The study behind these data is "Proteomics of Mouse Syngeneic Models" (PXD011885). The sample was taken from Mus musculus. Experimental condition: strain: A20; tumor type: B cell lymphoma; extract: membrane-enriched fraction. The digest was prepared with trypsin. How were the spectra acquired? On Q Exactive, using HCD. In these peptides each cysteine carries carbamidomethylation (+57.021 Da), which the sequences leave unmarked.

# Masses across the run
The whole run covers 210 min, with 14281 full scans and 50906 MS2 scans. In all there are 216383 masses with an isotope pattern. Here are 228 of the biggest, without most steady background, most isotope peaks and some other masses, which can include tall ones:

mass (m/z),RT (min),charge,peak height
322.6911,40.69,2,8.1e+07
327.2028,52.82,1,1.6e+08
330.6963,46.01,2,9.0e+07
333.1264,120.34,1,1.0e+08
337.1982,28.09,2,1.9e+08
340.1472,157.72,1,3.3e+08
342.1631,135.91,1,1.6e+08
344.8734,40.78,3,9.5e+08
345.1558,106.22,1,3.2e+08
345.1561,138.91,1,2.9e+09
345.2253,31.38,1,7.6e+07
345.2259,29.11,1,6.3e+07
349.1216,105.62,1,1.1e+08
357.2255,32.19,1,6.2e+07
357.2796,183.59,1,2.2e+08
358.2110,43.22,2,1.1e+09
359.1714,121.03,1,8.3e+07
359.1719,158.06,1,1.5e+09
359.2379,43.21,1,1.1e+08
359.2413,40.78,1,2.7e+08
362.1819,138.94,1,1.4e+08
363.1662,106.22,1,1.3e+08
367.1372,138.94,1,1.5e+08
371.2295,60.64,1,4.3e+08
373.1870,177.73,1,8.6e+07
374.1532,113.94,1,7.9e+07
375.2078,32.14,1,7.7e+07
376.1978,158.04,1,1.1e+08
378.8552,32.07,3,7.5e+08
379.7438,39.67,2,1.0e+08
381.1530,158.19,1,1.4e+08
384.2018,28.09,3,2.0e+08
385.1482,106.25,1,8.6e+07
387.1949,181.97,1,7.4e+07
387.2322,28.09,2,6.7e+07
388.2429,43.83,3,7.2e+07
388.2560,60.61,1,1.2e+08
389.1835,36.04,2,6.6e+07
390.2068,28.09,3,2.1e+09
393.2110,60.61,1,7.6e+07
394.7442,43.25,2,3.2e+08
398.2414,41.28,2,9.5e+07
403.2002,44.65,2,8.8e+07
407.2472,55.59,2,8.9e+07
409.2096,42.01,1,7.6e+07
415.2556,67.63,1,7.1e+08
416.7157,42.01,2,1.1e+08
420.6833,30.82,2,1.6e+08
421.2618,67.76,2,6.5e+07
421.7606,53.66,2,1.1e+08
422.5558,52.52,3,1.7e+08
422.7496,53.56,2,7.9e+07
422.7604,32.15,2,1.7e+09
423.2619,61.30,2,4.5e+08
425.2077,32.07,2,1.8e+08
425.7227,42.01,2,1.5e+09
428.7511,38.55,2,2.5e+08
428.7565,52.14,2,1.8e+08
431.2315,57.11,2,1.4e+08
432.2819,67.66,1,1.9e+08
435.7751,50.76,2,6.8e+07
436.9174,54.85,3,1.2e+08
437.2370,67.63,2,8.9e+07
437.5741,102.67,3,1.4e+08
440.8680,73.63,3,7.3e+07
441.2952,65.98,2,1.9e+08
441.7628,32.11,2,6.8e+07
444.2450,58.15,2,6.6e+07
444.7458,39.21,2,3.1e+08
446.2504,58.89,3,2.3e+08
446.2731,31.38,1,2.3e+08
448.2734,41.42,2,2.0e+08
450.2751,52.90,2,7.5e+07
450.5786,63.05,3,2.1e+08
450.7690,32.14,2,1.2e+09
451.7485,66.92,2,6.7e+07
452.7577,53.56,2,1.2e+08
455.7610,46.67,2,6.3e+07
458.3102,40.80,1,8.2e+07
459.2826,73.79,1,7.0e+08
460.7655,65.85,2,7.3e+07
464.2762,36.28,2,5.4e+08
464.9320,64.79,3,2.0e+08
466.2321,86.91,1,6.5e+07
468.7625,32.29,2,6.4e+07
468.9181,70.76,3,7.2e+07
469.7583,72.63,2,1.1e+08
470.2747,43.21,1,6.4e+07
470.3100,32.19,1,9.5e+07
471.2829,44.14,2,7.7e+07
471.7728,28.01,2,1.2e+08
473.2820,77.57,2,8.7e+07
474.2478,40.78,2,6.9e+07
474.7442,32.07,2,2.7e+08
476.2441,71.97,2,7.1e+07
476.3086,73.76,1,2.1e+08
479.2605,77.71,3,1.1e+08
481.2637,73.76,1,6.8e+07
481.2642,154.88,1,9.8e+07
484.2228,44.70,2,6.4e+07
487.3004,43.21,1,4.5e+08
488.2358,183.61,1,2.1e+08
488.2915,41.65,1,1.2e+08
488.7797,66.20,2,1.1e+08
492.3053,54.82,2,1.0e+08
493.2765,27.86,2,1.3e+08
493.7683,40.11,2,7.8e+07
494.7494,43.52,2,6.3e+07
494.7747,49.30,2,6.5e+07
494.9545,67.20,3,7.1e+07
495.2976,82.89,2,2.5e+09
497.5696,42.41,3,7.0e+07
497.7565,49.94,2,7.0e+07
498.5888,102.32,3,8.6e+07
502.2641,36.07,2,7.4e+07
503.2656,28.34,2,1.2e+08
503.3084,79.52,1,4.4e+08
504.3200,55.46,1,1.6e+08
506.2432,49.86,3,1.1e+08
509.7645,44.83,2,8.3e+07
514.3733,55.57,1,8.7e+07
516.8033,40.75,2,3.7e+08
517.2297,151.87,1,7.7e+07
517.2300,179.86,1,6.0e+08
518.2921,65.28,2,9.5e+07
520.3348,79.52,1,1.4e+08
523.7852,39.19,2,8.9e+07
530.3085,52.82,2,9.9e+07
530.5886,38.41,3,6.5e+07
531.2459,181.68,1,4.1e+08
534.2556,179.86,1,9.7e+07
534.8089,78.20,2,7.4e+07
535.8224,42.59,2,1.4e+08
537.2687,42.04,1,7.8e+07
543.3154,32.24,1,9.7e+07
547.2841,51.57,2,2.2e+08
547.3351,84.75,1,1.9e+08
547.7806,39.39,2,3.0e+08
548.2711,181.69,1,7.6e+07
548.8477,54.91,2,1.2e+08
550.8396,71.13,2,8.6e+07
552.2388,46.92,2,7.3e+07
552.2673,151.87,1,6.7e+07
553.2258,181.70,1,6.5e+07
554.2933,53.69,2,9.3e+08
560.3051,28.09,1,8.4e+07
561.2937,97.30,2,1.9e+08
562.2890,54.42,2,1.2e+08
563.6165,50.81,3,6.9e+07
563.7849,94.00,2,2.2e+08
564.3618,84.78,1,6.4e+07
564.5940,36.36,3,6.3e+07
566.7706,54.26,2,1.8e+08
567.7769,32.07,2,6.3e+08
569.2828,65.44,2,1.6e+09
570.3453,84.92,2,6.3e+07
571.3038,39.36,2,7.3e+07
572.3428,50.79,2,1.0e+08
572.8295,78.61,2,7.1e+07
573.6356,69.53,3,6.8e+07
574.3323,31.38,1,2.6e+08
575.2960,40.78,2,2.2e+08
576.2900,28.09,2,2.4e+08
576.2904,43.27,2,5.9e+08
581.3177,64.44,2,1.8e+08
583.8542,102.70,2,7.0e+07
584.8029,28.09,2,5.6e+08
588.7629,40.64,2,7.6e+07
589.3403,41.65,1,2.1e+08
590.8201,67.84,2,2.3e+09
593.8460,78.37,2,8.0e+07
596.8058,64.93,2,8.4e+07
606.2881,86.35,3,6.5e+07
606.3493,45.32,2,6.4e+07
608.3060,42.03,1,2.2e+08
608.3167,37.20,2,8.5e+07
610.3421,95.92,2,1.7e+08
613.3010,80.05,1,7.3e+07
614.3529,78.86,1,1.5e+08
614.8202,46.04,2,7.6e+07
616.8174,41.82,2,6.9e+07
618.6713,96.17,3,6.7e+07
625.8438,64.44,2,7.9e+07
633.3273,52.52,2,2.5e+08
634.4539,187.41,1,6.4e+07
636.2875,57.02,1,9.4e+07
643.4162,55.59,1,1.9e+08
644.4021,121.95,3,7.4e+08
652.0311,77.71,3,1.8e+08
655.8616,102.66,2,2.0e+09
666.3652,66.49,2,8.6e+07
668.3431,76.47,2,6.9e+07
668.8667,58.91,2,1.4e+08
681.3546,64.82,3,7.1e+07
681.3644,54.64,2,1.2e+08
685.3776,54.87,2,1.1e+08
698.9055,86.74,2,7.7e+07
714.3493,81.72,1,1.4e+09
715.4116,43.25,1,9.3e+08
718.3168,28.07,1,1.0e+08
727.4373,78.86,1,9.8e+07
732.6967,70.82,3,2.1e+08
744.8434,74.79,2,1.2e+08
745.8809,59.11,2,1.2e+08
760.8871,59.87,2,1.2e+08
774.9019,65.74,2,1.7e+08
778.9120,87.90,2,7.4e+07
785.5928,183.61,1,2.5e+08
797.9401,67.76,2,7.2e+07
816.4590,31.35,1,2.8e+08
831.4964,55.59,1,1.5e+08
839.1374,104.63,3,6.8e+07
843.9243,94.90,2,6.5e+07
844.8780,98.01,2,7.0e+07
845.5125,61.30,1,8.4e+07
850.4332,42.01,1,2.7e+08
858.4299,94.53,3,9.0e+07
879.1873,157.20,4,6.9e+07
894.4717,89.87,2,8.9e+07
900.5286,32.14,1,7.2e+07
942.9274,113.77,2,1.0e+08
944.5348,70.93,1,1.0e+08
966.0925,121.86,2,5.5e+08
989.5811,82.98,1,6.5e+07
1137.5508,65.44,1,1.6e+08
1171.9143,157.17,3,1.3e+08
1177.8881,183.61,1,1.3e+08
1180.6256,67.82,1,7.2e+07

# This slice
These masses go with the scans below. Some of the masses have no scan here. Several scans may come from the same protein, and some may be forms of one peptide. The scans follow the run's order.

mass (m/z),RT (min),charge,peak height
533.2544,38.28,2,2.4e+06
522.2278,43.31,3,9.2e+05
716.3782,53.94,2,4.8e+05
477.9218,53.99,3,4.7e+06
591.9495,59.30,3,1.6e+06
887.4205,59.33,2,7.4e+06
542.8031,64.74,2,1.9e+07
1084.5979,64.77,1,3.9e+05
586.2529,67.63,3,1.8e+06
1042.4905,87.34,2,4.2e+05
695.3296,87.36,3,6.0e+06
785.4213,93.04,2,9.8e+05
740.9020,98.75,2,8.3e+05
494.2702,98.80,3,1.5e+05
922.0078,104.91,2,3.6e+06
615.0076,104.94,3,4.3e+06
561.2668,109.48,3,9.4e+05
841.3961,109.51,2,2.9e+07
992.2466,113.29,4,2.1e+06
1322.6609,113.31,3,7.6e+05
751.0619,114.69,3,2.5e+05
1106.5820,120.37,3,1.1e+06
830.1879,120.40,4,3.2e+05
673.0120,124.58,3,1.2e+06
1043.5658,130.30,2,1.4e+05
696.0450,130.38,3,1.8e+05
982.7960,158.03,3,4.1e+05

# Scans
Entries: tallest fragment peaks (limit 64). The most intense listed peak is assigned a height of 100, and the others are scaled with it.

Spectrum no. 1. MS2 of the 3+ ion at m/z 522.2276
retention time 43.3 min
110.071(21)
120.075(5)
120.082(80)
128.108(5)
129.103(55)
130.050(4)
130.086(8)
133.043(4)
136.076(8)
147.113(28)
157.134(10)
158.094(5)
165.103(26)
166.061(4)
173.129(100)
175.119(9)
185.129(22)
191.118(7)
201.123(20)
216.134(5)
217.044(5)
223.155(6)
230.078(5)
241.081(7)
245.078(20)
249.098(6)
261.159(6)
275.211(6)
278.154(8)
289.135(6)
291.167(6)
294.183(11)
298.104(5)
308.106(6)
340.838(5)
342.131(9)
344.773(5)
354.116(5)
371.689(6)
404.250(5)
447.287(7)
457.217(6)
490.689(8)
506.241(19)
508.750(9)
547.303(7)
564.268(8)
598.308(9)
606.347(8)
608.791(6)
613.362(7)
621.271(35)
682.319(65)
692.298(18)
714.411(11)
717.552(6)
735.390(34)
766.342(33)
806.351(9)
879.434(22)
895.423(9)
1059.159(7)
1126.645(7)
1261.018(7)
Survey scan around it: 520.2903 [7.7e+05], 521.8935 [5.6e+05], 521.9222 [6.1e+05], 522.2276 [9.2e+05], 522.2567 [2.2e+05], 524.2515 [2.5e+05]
Ions assigned: 147.113 y1 | 278.154 y2 | 506.241 y4 | 621.271 y5 | 692.298 y6 | 806.351 y7 | 185.129 b2 | 129.103 y1-H2O | 130.086 y1-NH3 | 157.134 a2
Sequence: LAADEEENADNNMK picked at isotope +1 [almost certain, 99%]
From: Transferrin receptor protein 1 (Tfrc, Q62351)

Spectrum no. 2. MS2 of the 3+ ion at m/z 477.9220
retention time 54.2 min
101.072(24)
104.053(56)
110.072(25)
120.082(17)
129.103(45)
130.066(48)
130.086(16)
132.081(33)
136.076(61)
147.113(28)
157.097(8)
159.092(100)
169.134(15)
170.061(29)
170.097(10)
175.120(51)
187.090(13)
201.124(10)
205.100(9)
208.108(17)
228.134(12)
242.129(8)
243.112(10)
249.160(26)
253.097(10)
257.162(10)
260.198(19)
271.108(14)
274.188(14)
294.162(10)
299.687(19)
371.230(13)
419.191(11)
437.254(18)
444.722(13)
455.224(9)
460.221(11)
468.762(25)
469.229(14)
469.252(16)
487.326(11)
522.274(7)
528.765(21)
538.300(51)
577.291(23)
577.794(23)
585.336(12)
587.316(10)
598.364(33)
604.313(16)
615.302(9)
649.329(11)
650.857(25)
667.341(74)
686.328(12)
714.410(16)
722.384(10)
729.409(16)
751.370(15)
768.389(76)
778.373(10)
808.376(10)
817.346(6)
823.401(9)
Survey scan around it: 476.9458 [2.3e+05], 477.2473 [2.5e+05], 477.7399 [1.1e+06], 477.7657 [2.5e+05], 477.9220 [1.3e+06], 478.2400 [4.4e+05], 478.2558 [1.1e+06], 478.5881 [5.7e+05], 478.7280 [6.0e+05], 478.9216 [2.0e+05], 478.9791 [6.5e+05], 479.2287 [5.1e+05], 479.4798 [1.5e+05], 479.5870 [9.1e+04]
Ions assigned: 147.113 y1 | 260.198 y2 | 487.326 y4 | 585.336 y10²⁺ | 650.857 y11²⁺ | 419.191 b3 | 129.103 y1-H2O | 130.086 y1-NH3 | 371.230 y3-NH3 | 598.364 y5-NH3 | 101.072 immonium Q | 104.053 immonium M
Sequence: MMRPVSDQVQIK [almost certain, 99%]
From: PAT complex subunit CCDC47 (Ccdc47, Q9D024)

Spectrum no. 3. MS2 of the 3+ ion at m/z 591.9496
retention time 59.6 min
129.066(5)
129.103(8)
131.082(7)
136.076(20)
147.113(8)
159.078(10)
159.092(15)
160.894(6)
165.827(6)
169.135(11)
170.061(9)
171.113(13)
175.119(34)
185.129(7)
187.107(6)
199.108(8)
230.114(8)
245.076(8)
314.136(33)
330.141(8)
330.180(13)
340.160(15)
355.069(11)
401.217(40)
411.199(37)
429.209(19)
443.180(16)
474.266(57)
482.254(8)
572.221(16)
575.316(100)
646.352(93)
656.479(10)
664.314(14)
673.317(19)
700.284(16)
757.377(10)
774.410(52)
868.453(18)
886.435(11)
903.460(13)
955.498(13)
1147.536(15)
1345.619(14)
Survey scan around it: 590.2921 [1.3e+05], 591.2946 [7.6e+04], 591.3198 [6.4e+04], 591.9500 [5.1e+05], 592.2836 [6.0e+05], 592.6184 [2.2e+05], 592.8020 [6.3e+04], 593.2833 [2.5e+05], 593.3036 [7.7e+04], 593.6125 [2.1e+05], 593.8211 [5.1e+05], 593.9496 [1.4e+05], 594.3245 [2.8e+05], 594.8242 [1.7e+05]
Ions assigned: 175.119 y1 | 474.266 y4 | 575.316 y5 | 646.352 y6 | 774.410 y7 | 903.460 y8 | 1147.536 y10 | 1345.619 y12 | 673.317 y12²⁺ | 159.078 b2 | 330.141 b5 | 429.209 b6 | 757.377 y7-NH3 | 886.435 y8-NH3 | 664.314 y12-H2O²⁺ | 411.199 b6-H2O | 131.082 a2 | 401.217 a6 | 171.113 internal GL | 199.108 internal PT | 230.114 internal ATG | 245.076 internal DE | 314.136 internal PTD | 443.180 internal PTDE | 572.221 internal PTDEE | 700.284 internal PTDEEQ
Sequence: ASGGGVPTDEEQATGLER [almost certain, 99%]
From: Cytochrome c oxidase subunit 5B, mitochondrial (Cox5b, P19536)

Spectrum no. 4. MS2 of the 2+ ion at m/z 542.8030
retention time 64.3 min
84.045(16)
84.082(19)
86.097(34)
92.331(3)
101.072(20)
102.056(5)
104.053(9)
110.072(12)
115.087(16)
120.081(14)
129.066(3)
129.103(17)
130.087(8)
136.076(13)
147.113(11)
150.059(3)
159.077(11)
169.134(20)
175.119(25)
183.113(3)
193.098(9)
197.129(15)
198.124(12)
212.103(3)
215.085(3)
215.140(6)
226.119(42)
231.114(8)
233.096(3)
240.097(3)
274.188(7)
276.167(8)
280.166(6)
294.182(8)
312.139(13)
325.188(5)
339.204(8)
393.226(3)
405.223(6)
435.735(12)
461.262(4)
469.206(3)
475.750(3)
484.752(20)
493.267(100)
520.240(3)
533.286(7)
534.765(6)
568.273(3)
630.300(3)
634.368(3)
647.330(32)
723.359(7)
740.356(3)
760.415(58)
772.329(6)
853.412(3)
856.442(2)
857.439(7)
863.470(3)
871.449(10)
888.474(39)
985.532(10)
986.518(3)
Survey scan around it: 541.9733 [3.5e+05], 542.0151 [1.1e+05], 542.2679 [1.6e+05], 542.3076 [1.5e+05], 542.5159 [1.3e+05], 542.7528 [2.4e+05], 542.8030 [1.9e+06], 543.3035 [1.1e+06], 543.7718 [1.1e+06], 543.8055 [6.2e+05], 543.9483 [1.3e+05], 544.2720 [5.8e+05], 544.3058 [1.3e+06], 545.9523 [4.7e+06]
Ions assigned: 175.119 y1 | 274.188 y2 | 533.286 y4 | 647.330 y5 | 760.415 y6 | 888.474 y7 | 985.532 y8 | 493.267 y8²⁺ | 197.129 b2 | 325.188 b3 | 630.300 y5-NH3 | 871.449 y7-NH3 | 484.752 y8-NH3²⁺ | 169.134 a2 | 198.124 internal PQ-CO | 226.119 internal PQ | 339.204 internal PQL | 84.045 immonium Q-NH3 | 86.097 immonium L/I | 101.072 immonium Q | 104.053 immonium M
Sequence: VPQLNQMVR [almost certain, 99%]
From: Transferrin receptor protein 1 (Tfrc, Q62351)

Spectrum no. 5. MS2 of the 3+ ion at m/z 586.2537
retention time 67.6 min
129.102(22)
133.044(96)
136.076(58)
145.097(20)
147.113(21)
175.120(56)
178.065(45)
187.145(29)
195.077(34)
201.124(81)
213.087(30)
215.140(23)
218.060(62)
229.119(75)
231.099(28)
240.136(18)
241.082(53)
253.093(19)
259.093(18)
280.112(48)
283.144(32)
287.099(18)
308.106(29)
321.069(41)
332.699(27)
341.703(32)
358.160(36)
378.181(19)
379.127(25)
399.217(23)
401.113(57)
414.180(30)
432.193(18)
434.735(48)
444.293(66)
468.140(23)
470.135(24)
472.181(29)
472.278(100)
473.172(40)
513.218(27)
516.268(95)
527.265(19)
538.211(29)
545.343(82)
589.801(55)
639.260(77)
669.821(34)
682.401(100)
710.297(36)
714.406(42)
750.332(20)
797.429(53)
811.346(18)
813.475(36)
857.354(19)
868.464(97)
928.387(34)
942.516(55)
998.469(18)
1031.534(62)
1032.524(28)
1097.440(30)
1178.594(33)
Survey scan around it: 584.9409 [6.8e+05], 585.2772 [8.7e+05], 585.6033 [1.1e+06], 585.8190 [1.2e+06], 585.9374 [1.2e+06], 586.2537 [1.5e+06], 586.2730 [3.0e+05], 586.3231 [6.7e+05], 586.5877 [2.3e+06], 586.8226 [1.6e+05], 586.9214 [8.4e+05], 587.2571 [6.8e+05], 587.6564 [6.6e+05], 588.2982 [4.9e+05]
Ions assigned: 175.120 y1 | 444.293 y4 | 545.343 y5 | 682.401 y6 | 341.703 y6²⁺ | 797.429 y7 | 399.217 y7²⁺ | 868.464 y8 | 434.735 y8²⁺ | 1031.534 y9 | 516.268 y9²⁺ | 1178.594 y10 | 589.801 y10²⁺ | 669.821 y11²⁺ | 259.093 b2 | 332.699 y6-H2O²⁺ | 241.082 b2-H2O | 401.113 b3-H2O | 231.099 a2 | 253.093 internal DH | 280.112 internal CF-CO | 308.106 internal CF | 321.069 internal CC | 468.140 internal CCF | 133.044 immonium C(cam) | 136.076 immonium Y
Sequence: EECCFYADHTGLVR [more likely than not, 70%]; alternatively EECCFYADHTGIVR [less likely, 30%]
The I/L forms fit the peaks equally well.
From: Envelope glycoprotein (env, Q60589)

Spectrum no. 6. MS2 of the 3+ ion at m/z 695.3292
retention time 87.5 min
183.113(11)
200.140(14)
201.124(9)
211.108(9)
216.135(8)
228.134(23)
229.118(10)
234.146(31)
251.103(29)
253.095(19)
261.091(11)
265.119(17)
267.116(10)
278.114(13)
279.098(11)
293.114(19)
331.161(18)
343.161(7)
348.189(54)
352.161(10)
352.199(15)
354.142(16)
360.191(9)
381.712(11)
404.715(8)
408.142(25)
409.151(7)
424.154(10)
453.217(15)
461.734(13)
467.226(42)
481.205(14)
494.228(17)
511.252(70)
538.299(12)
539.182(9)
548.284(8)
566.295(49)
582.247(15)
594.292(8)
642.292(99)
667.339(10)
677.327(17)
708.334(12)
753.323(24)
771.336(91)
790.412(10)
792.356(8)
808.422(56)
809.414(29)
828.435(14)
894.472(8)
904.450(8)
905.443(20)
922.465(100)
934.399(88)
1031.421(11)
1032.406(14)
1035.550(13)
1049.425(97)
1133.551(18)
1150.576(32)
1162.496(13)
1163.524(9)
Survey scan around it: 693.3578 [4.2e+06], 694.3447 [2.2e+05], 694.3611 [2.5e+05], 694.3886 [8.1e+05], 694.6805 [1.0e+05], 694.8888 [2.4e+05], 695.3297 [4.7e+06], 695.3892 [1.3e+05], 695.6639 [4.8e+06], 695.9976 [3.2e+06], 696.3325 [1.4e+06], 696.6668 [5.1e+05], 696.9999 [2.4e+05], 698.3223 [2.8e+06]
Ions assigned: 234.146 y2 | 348.189 y3 | 511.252 y4 | 642.292 y5 | 771.336 y6 | 934.399 y7 | 1049.425 y8 | 352.199 b3 | 467.226 b4 | 566.295 b5 | 808.422 b7 | 404.715 b7²⁺ | 922.465 b8 | 461.734 b8²⁺ | 1035.550 b9 | 1150.576 b10 | 216.135 y2-H2O | 331.161 y3-NH3 | 494.228 y4-NH3 | 753.323 y6-H2O | 1031.421 y8-H2O | 1032.406 y8-NH3 | 548.284 b5-H2O | 677.327 b6-H2O | 790.412 b7-H2O | 904.450 b8-H2O | 905.443 b8-NH3 | 1133.551 b10-NH3 | 538.299 a5 | 894.472 a8 | 200.140 internal LN-CO | 201.124 internal VE-CO | 211.108 internal VE-H2O | 228.134 internal LN | 229.118 internal VE | 251.103 internal DY-CO | 253.095 internal HD | 261.091 internal EM | 265.119 internal YE-CO | 278.114 internal YN | 279.098 internal DY | 293.114 internal YE | 343.161 internal NLD | 352.161 internal HDV | 354.142 internal THD | 408.142 internal DYE | 424.154 internal YEM | 481.205 internal HDVE | 539.182 internal DYEM
Sequence: LTHDVELNLDYEMYNSK [almost certain, 99%]
From: Transferrin receptor protein 1 (Tfrc, Q62351)

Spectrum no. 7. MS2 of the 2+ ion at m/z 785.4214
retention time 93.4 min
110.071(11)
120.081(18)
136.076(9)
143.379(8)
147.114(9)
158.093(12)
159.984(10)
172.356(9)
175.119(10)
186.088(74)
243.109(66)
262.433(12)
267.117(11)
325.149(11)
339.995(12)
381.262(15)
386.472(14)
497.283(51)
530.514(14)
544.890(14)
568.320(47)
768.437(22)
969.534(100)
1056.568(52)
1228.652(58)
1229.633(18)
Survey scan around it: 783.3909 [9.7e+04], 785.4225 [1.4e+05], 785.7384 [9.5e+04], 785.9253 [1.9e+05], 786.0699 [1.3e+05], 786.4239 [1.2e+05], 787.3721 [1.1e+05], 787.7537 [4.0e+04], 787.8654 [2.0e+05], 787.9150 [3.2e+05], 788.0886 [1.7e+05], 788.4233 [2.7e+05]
Ions assigned: none made
Sequence: unknown

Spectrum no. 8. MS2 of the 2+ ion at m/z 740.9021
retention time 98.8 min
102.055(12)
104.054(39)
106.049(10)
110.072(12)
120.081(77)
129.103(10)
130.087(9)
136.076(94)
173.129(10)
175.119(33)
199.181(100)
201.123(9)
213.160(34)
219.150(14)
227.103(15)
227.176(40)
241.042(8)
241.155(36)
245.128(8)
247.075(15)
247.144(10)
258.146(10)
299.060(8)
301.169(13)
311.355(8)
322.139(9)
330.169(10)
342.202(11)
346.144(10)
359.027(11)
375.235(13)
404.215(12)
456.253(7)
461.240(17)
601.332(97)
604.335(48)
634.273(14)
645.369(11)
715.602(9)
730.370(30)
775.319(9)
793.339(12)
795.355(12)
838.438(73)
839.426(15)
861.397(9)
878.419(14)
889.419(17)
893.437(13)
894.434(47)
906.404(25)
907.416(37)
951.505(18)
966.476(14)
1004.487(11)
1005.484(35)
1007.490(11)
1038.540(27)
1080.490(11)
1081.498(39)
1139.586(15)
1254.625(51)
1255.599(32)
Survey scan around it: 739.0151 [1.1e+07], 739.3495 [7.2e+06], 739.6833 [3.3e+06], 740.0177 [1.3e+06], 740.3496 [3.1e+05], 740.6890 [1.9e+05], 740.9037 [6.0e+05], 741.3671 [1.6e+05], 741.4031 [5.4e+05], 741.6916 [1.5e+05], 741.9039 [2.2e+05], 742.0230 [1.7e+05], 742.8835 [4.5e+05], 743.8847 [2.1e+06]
Ions assigned: 404.215 y3 | 604.335 y5 | 838.438 y7 | 951.505 y8 | 1038.540 y9 | 1139.586 y10 | 1254.625 y11 | 227.176 b2 | 342.202 b3 | 129.103 y1-H2O | 130.087 y1-NH3 | 258.146 y2-NH3 | 199.181 a2 | 322.139 internal SFS | 330.169 internal LDT | 102.055 immonium E | 120.081 immonium F
Sequence: LLDTSISFSLEQK [almost certain, 99%]
From: ER membrane protein complex subunit 1 (Emc1, Q8C7X2)

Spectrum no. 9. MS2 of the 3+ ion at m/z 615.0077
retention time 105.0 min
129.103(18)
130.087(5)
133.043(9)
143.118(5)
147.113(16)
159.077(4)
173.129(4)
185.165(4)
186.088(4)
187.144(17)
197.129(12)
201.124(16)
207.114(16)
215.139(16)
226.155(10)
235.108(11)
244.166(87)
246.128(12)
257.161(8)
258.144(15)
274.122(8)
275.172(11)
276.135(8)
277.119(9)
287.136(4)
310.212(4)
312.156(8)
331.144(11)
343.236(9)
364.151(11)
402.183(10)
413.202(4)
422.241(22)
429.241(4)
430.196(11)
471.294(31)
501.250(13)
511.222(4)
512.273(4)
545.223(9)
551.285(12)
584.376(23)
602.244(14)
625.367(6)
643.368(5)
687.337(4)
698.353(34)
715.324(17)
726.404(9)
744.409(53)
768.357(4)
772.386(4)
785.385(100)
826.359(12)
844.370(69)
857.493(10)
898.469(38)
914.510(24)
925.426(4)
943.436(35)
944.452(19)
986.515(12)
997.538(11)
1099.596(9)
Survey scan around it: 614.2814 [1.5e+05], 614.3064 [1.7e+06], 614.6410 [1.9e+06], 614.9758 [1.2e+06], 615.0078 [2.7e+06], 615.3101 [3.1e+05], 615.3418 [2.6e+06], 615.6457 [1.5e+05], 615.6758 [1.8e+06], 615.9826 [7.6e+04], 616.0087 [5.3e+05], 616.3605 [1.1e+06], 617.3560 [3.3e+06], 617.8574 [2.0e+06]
Ions assigned: 147.113 y1 | 244.166 y2 | 343.236 y3 | 471.294 y5 | 584.376 y6 | 857.493 y8 | 429.241 y8²⁺ | 914.510 y9 | 215.139 b2 | 643.368 b6 | 744.409 b7 | 986.515 b10 | 1099.596 b11 | 129.103 y1-H2O | 130.087 y1-NH3 | 226.155 y2-H2O | 197.129 b2-H2O | 310.212 b3-H2O | 625.367 b6-H2O | 726.404 b7-H2O | 187.144 a2 | 258.144 internal VTG | 287.136 internal TGQ | 331.144 internal GLC | 402.183 internal CIGA | 133.043 immonium C(cam)
Sequence: LTLSEVTGQGLCIGAVPK [almost certain, 99%]
From: Envelope glycoprotein (env, Q60589)
Probably mixed in: DKGEDGLEVLSFEFQK (3+, m/z 614.31): 275.172 y2 | 422.241 y3 | 430.196 b4 | 545.223 b5 | 551.285 y4 | 602.244 b6 | 698.353 y5 | 715.324 b7 | 785.385 y6 | 844.370 b8 | 898.469 y7 | 943.436 b9 | 997.538 y8

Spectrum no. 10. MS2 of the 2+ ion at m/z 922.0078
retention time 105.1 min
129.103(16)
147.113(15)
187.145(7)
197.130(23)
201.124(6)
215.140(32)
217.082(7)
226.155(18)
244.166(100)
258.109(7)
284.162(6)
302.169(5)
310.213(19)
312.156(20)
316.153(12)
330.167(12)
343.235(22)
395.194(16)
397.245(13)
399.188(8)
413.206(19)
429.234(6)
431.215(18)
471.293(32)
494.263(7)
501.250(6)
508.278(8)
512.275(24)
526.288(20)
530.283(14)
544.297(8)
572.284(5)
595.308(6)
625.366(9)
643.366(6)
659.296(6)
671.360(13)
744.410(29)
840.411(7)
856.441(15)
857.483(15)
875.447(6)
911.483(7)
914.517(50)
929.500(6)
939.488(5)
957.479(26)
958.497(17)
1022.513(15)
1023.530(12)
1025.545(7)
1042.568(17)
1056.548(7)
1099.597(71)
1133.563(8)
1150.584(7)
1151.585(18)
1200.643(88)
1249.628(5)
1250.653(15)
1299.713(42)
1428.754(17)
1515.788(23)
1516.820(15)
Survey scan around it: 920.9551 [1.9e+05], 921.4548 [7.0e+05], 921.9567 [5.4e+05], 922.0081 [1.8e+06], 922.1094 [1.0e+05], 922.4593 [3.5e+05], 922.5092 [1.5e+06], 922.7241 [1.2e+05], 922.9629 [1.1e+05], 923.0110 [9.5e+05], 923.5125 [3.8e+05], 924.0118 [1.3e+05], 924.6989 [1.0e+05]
The same neutral mass as scan 9, at another charge and at about the same time. Shared peaks include that scan's b7, b11, y1, y2, y3, y5, y8 and y9.
Ions assigned: 147.113 y1 | 244.166 y2 | 343.235 y3 | 471.293 y5 | 857.483 y8 | 914.517 y9 | 1042.568 y10 | 1200.643 y12 | 1299.713 y13 | 1428.754 y14 | 1515.788 y15 | 215.140 b2 | 544.297 b5 | 643.366 b6 | 744.410 b7 | 929.500 b9 | 1099.597 b11 | 129.103 y1-H2O | 226.155 y2-H2O | 1025.545 y10-NH3 | 197.130 b2-H2O | 310.213 b3-H2O | 397.245 b4-H2O | 526.288 b5-H2O | 625.366 b6-H2O | 911.483 b9-H2O | 187.145 a2 | 201.124 internal LS | 217.082 internal SE | 284.162 internal TLS-H2O | 302.169 internal TLS | 312.156 internal LSE-H2O | 316.153 internal SEV | 330.167 internal LSE | 429.234 internal LSEV | 431.215 internal TLSE
Sequence: LTLSEVTGQGLCIGAVPK [almost certain, 99%]
From: Envelope glycoprotein (env, Q60589)

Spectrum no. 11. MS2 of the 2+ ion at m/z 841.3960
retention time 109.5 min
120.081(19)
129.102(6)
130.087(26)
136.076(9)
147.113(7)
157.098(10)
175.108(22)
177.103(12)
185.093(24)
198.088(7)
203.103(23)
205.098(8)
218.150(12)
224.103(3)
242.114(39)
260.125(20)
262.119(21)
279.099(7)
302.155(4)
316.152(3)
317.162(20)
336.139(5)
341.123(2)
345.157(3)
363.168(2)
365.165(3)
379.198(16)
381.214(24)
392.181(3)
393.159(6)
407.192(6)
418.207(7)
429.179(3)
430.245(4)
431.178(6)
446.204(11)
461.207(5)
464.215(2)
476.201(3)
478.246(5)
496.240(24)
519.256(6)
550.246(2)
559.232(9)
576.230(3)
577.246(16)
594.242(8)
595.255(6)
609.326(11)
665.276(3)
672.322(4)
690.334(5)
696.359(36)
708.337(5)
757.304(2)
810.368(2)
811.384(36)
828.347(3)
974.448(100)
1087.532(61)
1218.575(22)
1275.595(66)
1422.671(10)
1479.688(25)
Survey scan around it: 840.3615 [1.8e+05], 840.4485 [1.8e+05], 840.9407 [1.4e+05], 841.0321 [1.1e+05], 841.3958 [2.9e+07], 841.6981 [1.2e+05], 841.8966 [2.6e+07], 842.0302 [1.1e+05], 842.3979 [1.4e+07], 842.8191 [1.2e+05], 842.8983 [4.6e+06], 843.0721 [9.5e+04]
Ions assigned: 147.113 y1 | 218.150 y2 | 381.214 y3 | 496.240 y4 | 609.326 y5 | 696.359 y6 | 811.384 y7 | 974.448 y8 | 1087.532 y9 | 1218.575 y10 | 1275.595 y11 | 1422.671 y12 | 1479.688 y13 | 203.103 b2 | 260.125 b3 | 407.192 b4 | 464.215 b5 | 595.255 b6 | 708.337 b7 | 129.102 y1-H2O | 130.087 y1-NH3 | 185.093 b2-H2O | 242.114 b3-H2O | 446.204 b5-H2O | 577.246 b6-H2O | 690.334 b7-H2O | 175.108 a2 | 379.198 a4 | 177.103 internal GF-CO | 205.098 internal GF | 262.119 internal GFG | 279.099 internal YD | 302.155 internal GMI | 316.152 internal DSL | 336.139 internal FGM | 363.168 internal TGFG | 392.181 internal IYD | 393.159 internal GFGM | 431.178 internal DSLD | 120.081 immonium F | 136.076 immonium Y
Sequence: TTGFGMIYDSLDYAK [almost certain, 99%]
From: Small ribosomal subunit protein eS24 (Rps24, P62849)

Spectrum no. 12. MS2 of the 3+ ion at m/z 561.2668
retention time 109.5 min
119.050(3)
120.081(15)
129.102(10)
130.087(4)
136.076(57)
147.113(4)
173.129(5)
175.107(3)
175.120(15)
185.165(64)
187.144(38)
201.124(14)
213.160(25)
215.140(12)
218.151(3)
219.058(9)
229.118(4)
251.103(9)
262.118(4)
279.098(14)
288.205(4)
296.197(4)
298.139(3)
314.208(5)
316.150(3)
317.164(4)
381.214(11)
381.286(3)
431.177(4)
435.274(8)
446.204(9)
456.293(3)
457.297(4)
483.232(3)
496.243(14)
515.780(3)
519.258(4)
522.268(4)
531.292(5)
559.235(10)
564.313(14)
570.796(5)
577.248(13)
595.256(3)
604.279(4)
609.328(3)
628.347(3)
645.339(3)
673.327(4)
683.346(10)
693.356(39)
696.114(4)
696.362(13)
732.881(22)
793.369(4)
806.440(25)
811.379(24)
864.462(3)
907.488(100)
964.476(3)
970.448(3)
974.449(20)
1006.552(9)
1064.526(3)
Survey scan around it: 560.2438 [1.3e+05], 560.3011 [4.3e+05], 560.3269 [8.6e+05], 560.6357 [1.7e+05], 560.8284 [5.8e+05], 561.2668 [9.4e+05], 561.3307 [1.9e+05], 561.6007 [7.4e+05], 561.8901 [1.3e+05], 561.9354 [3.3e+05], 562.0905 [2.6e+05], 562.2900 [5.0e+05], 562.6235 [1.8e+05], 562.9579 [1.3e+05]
The same neutral mass as scan 11, at another charge and at about the same time. The peaks in common include scan 11's y1, y2, y3, y4, y5, y6, y7 and y8.
Ions assigned: 147.113 y1 | 218.151 y2 | 381.214 y3 | 496.243 y4 | 609.328 y5 | 696.362 y6 | 811.379 y7 | 974.449 y8 | 595.256 b6 | 129.102 y1-H2O | 130.087 y1-NH3 | 201.124 y2-NH3 | 793.369 y7-H2O | 446.204 b5-H2O | 577.248 b6-H2O | 175.107 a2 | 262.118 internal GFG | 298.139 internal DSL-H2O | 316.150 internal DSL | 431.177 internal DSLD | 120.081 immonium F | 136.076 immonium Y
Sequence: TTGFGMIYDSLDYAK [almost certain, 99%]
From: Small ribosomal subunit protein eS24 (Rps24, P62849)

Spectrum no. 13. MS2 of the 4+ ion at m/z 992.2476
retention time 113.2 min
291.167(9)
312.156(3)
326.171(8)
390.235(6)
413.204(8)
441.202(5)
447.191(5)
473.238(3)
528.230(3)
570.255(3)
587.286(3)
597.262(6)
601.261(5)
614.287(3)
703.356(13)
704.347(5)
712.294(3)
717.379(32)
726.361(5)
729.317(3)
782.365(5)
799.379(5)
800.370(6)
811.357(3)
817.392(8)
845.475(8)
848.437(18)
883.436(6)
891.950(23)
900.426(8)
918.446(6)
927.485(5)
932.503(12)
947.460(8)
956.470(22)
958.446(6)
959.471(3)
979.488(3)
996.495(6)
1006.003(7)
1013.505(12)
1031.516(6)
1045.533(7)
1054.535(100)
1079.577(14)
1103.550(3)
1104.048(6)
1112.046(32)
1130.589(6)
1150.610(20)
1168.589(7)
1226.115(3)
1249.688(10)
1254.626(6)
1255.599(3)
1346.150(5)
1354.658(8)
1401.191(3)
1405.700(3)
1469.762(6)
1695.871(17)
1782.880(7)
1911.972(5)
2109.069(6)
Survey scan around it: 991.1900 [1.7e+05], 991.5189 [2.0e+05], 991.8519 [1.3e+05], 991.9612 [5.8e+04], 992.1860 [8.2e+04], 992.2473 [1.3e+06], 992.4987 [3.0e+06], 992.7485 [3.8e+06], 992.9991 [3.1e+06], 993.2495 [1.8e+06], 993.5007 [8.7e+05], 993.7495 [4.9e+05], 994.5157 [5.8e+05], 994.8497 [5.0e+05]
Ions assigned: 291.167 y3 | 390.235 y4 | 717.379 y7 | 845.475 y8 | 932.503 y9 | 1079.577 y10 | 1150.610 y11 | 1249.688 y12 | 1469.762 y14 | 1695.871 y16 | 848.437 y16²⁺ | 1782.880 y17 | 891.950 y17²⁺ | 956.470 y18²⁺ | 1006.003 y19²⁺ | 1054.535 y20²⁺ | 703.356 y20³⁺ | 1112.046 y21²⁺ | 1168.589 y22²⁺ | 1354.658 y26²⁺ | 473.238 b5 | 587.286 b6 | 817.392 b8 | 918.446 b9 | 1031.516 b10 | 1130.589 b11 | 883.436 y17-NH3²⁺ | 947.460 y18-H2O²⁺ | 1045.533 y20-H2O²⁺ | 1103.550 y21-NH3²⁺ | 1346.150 y26-NH3²⁺ | 570.255 b6-NH3 | 799.379 b8-H2O | 800.370 b8-NH3 | 900.426 b9-H2O | 1013.505 b10-H2O | 312.156 internal DPV | 326.171 internal LDP | 413.204 internal PVES | 441.202 internal DPVE | 447.191 internal PEGY | 1104.048 y21-NH3²⁺ iso1
Sequence: SSIGQNMVTIVQSNGNLDPVESPEGYVAFSKPTEVSGK [almost certain, 99%]
From: Transferrin receptor protein 1 (Tfrc, Q62351)

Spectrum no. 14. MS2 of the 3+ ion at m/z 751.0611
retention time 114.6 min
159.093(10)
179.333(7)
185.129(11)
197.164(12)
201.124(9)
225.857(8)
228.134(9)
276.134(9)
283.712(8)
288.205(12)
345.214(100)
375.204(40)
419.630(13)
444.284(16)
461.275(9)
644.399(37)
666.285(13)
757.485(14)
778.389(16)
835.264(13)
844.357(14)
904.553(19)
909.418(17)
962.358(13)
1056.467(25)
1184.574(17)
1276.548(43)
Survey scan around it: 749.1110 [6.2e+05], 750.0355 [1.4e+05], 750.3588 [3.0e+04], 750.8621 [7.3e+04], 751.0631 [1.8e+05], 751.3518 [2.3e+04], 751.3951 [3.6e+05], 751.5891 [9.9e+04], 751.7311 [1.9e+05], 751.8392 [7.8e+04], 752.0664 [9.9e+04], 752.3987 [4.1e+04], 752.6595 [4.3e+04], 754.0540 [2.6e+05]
Ions assigned: 345.214 y3 | 444.284 y4 | 644.399 y6 | 757.485 y7 | 904.553 y8 | 185.129 b2 | 778.389 b7 | 909.418 b8 | 201.124 internal TV | 276.134 internal FQ | 461.275 internal FITV
Sequence: IAVDHNQMFQYFITVVPTK [almost certain, 99%]
From: Endoplasmic reticulum-Golgi intermediate compartment protein 2 (Ergic2, Q9CR89)

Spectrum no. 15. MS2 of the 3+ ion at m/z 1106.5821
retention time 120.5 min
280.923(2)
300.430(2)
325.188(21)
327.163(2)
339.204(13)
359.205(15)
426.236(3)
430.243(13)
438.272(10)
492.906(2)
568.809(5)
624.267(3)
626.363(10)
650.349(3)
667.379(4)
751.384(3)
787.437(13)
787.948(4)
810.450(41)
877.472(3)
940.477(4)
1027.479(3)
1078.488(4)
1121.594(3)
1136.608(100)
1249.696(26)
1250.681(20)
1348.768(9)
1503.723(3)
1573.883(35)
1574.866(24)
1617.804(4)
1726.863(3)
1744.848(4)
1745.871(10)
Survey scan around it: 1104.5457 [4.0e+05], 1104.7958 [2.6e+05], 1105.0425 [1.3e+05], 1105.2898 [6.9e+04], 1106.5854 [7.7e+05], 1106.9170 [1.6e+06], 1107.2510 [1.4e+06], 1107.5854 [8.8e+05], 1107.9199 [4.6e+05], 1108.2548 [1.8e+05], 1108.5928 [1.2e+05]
Ions assigned: 359.205 y3 | 430.243 y4 | 626.363 y6 | 810.450 y8 | 1136.608 y11 | 568.809 y11²⁺ | 1249.696 y12 | 1348.768 y13 | 1573.883 y15 | 787.437 y15²⁺ | 339.204 b3 | 667.379 b6 | 1121.594 b10 | 1744.848 b16 | 650.349 b6-NH3 | 1726.863 b16-H2O | 325.188 internal PQV | 426.236 internal PLQS | 438.272 internal PQVL
Sequence: QIPLQSPDLEFGSGFQPQVLPTQPSPVAPSR [highly likely, 90%]
From: ER membrane protein complex subunit 1 (Emc1, Q8C7X2)

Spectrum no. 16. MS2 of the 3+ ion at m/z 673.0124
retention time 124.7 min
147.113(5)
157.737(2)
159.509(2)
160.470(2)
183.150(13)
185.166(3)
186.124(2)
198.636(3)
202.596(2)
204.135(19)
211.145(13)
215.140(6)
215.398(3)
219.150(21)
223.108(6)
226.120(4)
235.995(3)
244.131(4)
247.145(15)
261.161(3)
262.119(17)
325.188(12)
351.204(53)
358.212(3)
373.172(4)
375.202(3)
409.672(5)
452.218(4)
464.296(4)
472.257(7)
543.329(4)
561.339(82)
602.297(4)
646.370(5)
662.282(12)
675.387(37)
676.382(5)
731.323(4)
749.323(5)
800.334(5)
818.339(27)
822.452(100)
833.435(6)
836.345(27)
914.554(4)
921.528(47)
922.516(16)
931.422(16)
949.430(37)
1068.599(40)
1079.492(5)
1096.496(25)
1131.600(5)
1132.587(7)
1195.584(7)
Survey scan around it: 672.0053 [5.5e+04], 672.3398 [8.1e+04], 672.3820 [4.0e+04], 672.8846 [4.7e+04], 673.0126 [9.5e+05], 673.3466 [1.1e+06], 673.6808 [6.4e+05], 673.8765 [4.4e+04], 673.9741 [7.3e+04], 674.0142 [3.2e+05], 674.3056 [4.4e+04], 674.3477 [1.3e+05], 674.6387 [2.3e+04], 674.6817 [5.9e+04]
Ions assigned: 147.113 y1 | 204.135 y2 | 351.204 y3 | 561.339 y5 | 675.387 y6 | 822.452 y7 | 921.528 y8 | 1068.599 y9 | 244.131 b2 | 373.172 b3 | 662.282 b6 | 749.323 b7 | 836.345 b8 | 949.430 b9 | 1096.496 b10 | 1195.584 b11 | 186.124 y2-H2O | 226.120 b2-H2O | 818.339 b8-H2O | 409.672 b8-H2O²⁺ | 931.422 b9-H2O | 183.150 internal PI-CO | 211.145 internal PI | 219.150 internal FV-CO | 247.145 internal FV | 261.161 internal LF | 262.119 internal FN | 325.188 internal NPI | 358.212 internal PIF | 472.257 internal FNPI
Sequence: DKETGMSSLFVFNPIFGK [almost certain, 99%]
From: ER membrane protein complex subunit 1 (Emc1, Q8C7X2)

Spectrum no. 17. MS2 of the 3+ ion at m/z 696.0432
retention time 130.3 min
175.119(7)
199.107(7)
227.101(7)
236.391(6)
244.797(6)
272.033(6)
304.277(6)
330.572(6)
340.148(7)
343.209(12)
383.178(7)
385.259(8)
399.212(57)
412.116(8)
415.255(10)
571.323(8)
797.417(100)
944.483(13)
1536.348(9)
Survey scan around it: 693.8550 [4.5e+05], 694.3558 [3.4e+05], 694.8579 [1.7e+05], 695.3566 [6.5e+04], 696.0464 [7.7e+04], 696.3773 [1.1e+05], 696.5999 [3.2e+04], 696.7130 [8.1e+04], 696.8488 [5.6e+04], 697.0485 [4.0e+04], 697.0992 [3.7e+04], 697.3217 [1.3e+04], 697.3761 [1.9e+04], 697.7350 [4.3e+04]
Ions assigned: 175.119 y1 | 343.209 y3 | 571.323 y5 | 797.417 y7 | 399.212 y7²⁺ | 944.483 y8 | 415.255 b4 | 199.107 internal PE-CO | 227.101 internal PE
Sequence: TSLILSLVGEEFPEEVPAR [highly likely, 90%]
From: Mitochondrial Rho GTPase 2 (Rhot2, Q8JZN7)

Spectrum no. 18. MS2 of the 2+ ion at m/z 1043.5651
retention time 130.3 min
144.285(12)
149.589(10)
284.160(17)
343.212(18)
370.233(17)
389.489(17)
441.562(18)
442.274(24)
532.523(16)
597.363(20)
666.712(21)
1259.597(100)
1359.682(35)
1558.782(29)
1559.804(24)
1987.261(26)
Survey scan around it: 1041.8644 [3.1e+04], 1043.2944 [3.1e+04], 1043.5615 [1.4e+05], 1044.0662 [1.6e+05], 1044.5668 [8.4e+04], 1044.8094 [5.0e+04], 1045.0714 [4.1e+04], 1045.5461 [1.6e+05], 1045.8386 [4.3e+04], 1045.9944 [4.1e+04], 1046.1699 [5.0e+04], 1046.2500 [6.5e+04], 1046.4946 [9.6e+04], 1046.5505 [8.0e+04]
Ions assigned: 343.212 y3 | 442.274 y4 | 1259.597 y11 | 1558.782 y14 | 284.160 b3-H2O | 597.363 b6-H2O
Sequence: TSLILSLVGEEFPEEVPAR [about even, 60%]
From: Mitochondrial Rho GTPase 2 (Rhot2, Q8JZN7), if the peptide is right

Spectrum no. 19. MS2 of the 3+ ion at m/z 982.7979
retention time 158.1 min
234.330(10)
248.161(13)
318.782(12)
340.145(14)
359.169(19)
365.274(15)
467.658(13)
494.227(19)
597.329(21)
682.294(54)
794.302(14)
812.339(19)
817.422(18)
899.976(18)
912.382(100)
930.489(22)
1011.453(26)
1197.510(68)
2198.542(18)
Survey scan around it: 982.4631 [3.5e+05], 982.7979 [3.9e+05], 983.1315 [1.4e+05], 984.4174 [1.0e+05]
Ions assigned: 248.161 y2 | 494.227 y4 | 682.294 y6 | 912.382 y8 | 1011.453 y9 | 1197.510 y11 | 794.302 y7-NH3 | 597.329 internal PDSLAI
Sequence: SGAKYGLPDSLAILSEM[Oxidation]GEVTEGMMDTK [about even, 60%]
From: PAT complex subunit CCDC47 (Ccdc47, Q9D024), if the peptide is right

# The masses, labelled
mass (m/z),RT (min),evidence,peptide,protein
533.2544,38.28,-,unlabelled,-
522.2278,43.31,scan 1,LAADEEENADNNMK picked at isotope +1,Tfrc
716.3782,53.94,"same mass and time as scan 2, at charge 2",MMRPVSDQVQIK,Ccdc47
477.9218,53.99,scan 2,MMRPVSDQVQIK,Ccdc47
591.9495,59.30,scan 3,ASGGGVPTDEEQATGLER,Cox5b
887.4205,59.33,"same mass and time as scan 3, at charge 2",ASGGGVPTDEEQATGLER,Cox5b
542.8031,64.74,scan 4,VPQLNQMVR,Tfrc
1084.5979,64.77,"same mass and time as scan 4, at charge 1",VPQLNQMVR,Tfrc
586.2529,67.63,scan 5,EECCFYADHTGLVR (I or L uncertain),env
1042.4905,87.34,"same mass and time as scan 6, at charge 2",LTHDVELNLDYEMYNSK,Tfrc
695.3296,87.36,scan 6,LTHDVELNLDYEMYNSK,Tfrc
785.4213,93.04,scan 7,unlabelled,-
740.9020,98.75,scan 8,LLDTSISFSLEQK,Emc1
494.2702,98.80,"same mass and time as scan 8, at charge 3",LLDTSISFSLEQK,Emc1
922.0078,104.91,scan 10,LTLSEVTGQGLCIGAVPK,env
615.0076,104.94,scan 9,LTLSEVTGQGLCIGAVPK,env
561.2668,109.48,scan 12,TTGFGMIYDSLDYAK,Rps24
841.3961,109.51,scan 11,TTGFGMIYDSLDYAK,Rps24
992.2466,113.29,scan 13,SSIGQNMVTIVQSNGNLDPVESPEGYVAFSKPTEVSGK,Tfrc
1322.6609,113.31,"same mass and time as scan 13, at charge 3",SSIGQNMVTIVQSNGNLDPVESPEGYVAFSKPTEVSGK,Tfrc
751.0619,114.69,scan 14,IAVDHNQMFQYFITVVPTK,Ergic2
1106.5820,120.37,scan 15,QIPLQSPDLEFGSGFQPQVLPTQPSPVAPSR,Emc1
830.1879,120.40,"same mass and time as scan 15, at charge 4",QIPLQSPDLEFGSGFQPQVLPTQPSPVAPSR,Emc1
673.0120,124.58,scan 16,DKETGMSSLFVFNPIFGK,Emc1
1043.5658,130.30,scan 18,TSLILSLVGEEFPEEVPAR (uncertain),"Rhot2, if the peptide is right"
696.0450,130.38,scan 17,TSLILSLVGEEFPEEVPAR,Rhot2
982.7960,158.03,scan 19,SGAKYGLPDSLAILSEM[Oxidation]GEVTEGMMDTK (uncertain),"Ccdc47, if the peptide is right"

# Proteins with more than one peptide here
- Scans 1, 4, 6 and 13: 4 peptides of Transferrin receptor protein 1 (Tfrc, Q62351). These scans cover residues 40-53, 196-233, 583-591 and 604-620 of its 763 residues.
- Scans 5, 9 and 10: 2 peptides of Envelope glycoprotein (env, Q60589). These scans cover residues 375-392 and 561-574 of its 669 residues.
- Scans 8, 15 and 16: 3 peptides of ER membrane protein complex subunit 1 (Emc1, Q8C7X2). These scans cover residues 259-289, 387-399 and 597-614 of its 997 residues.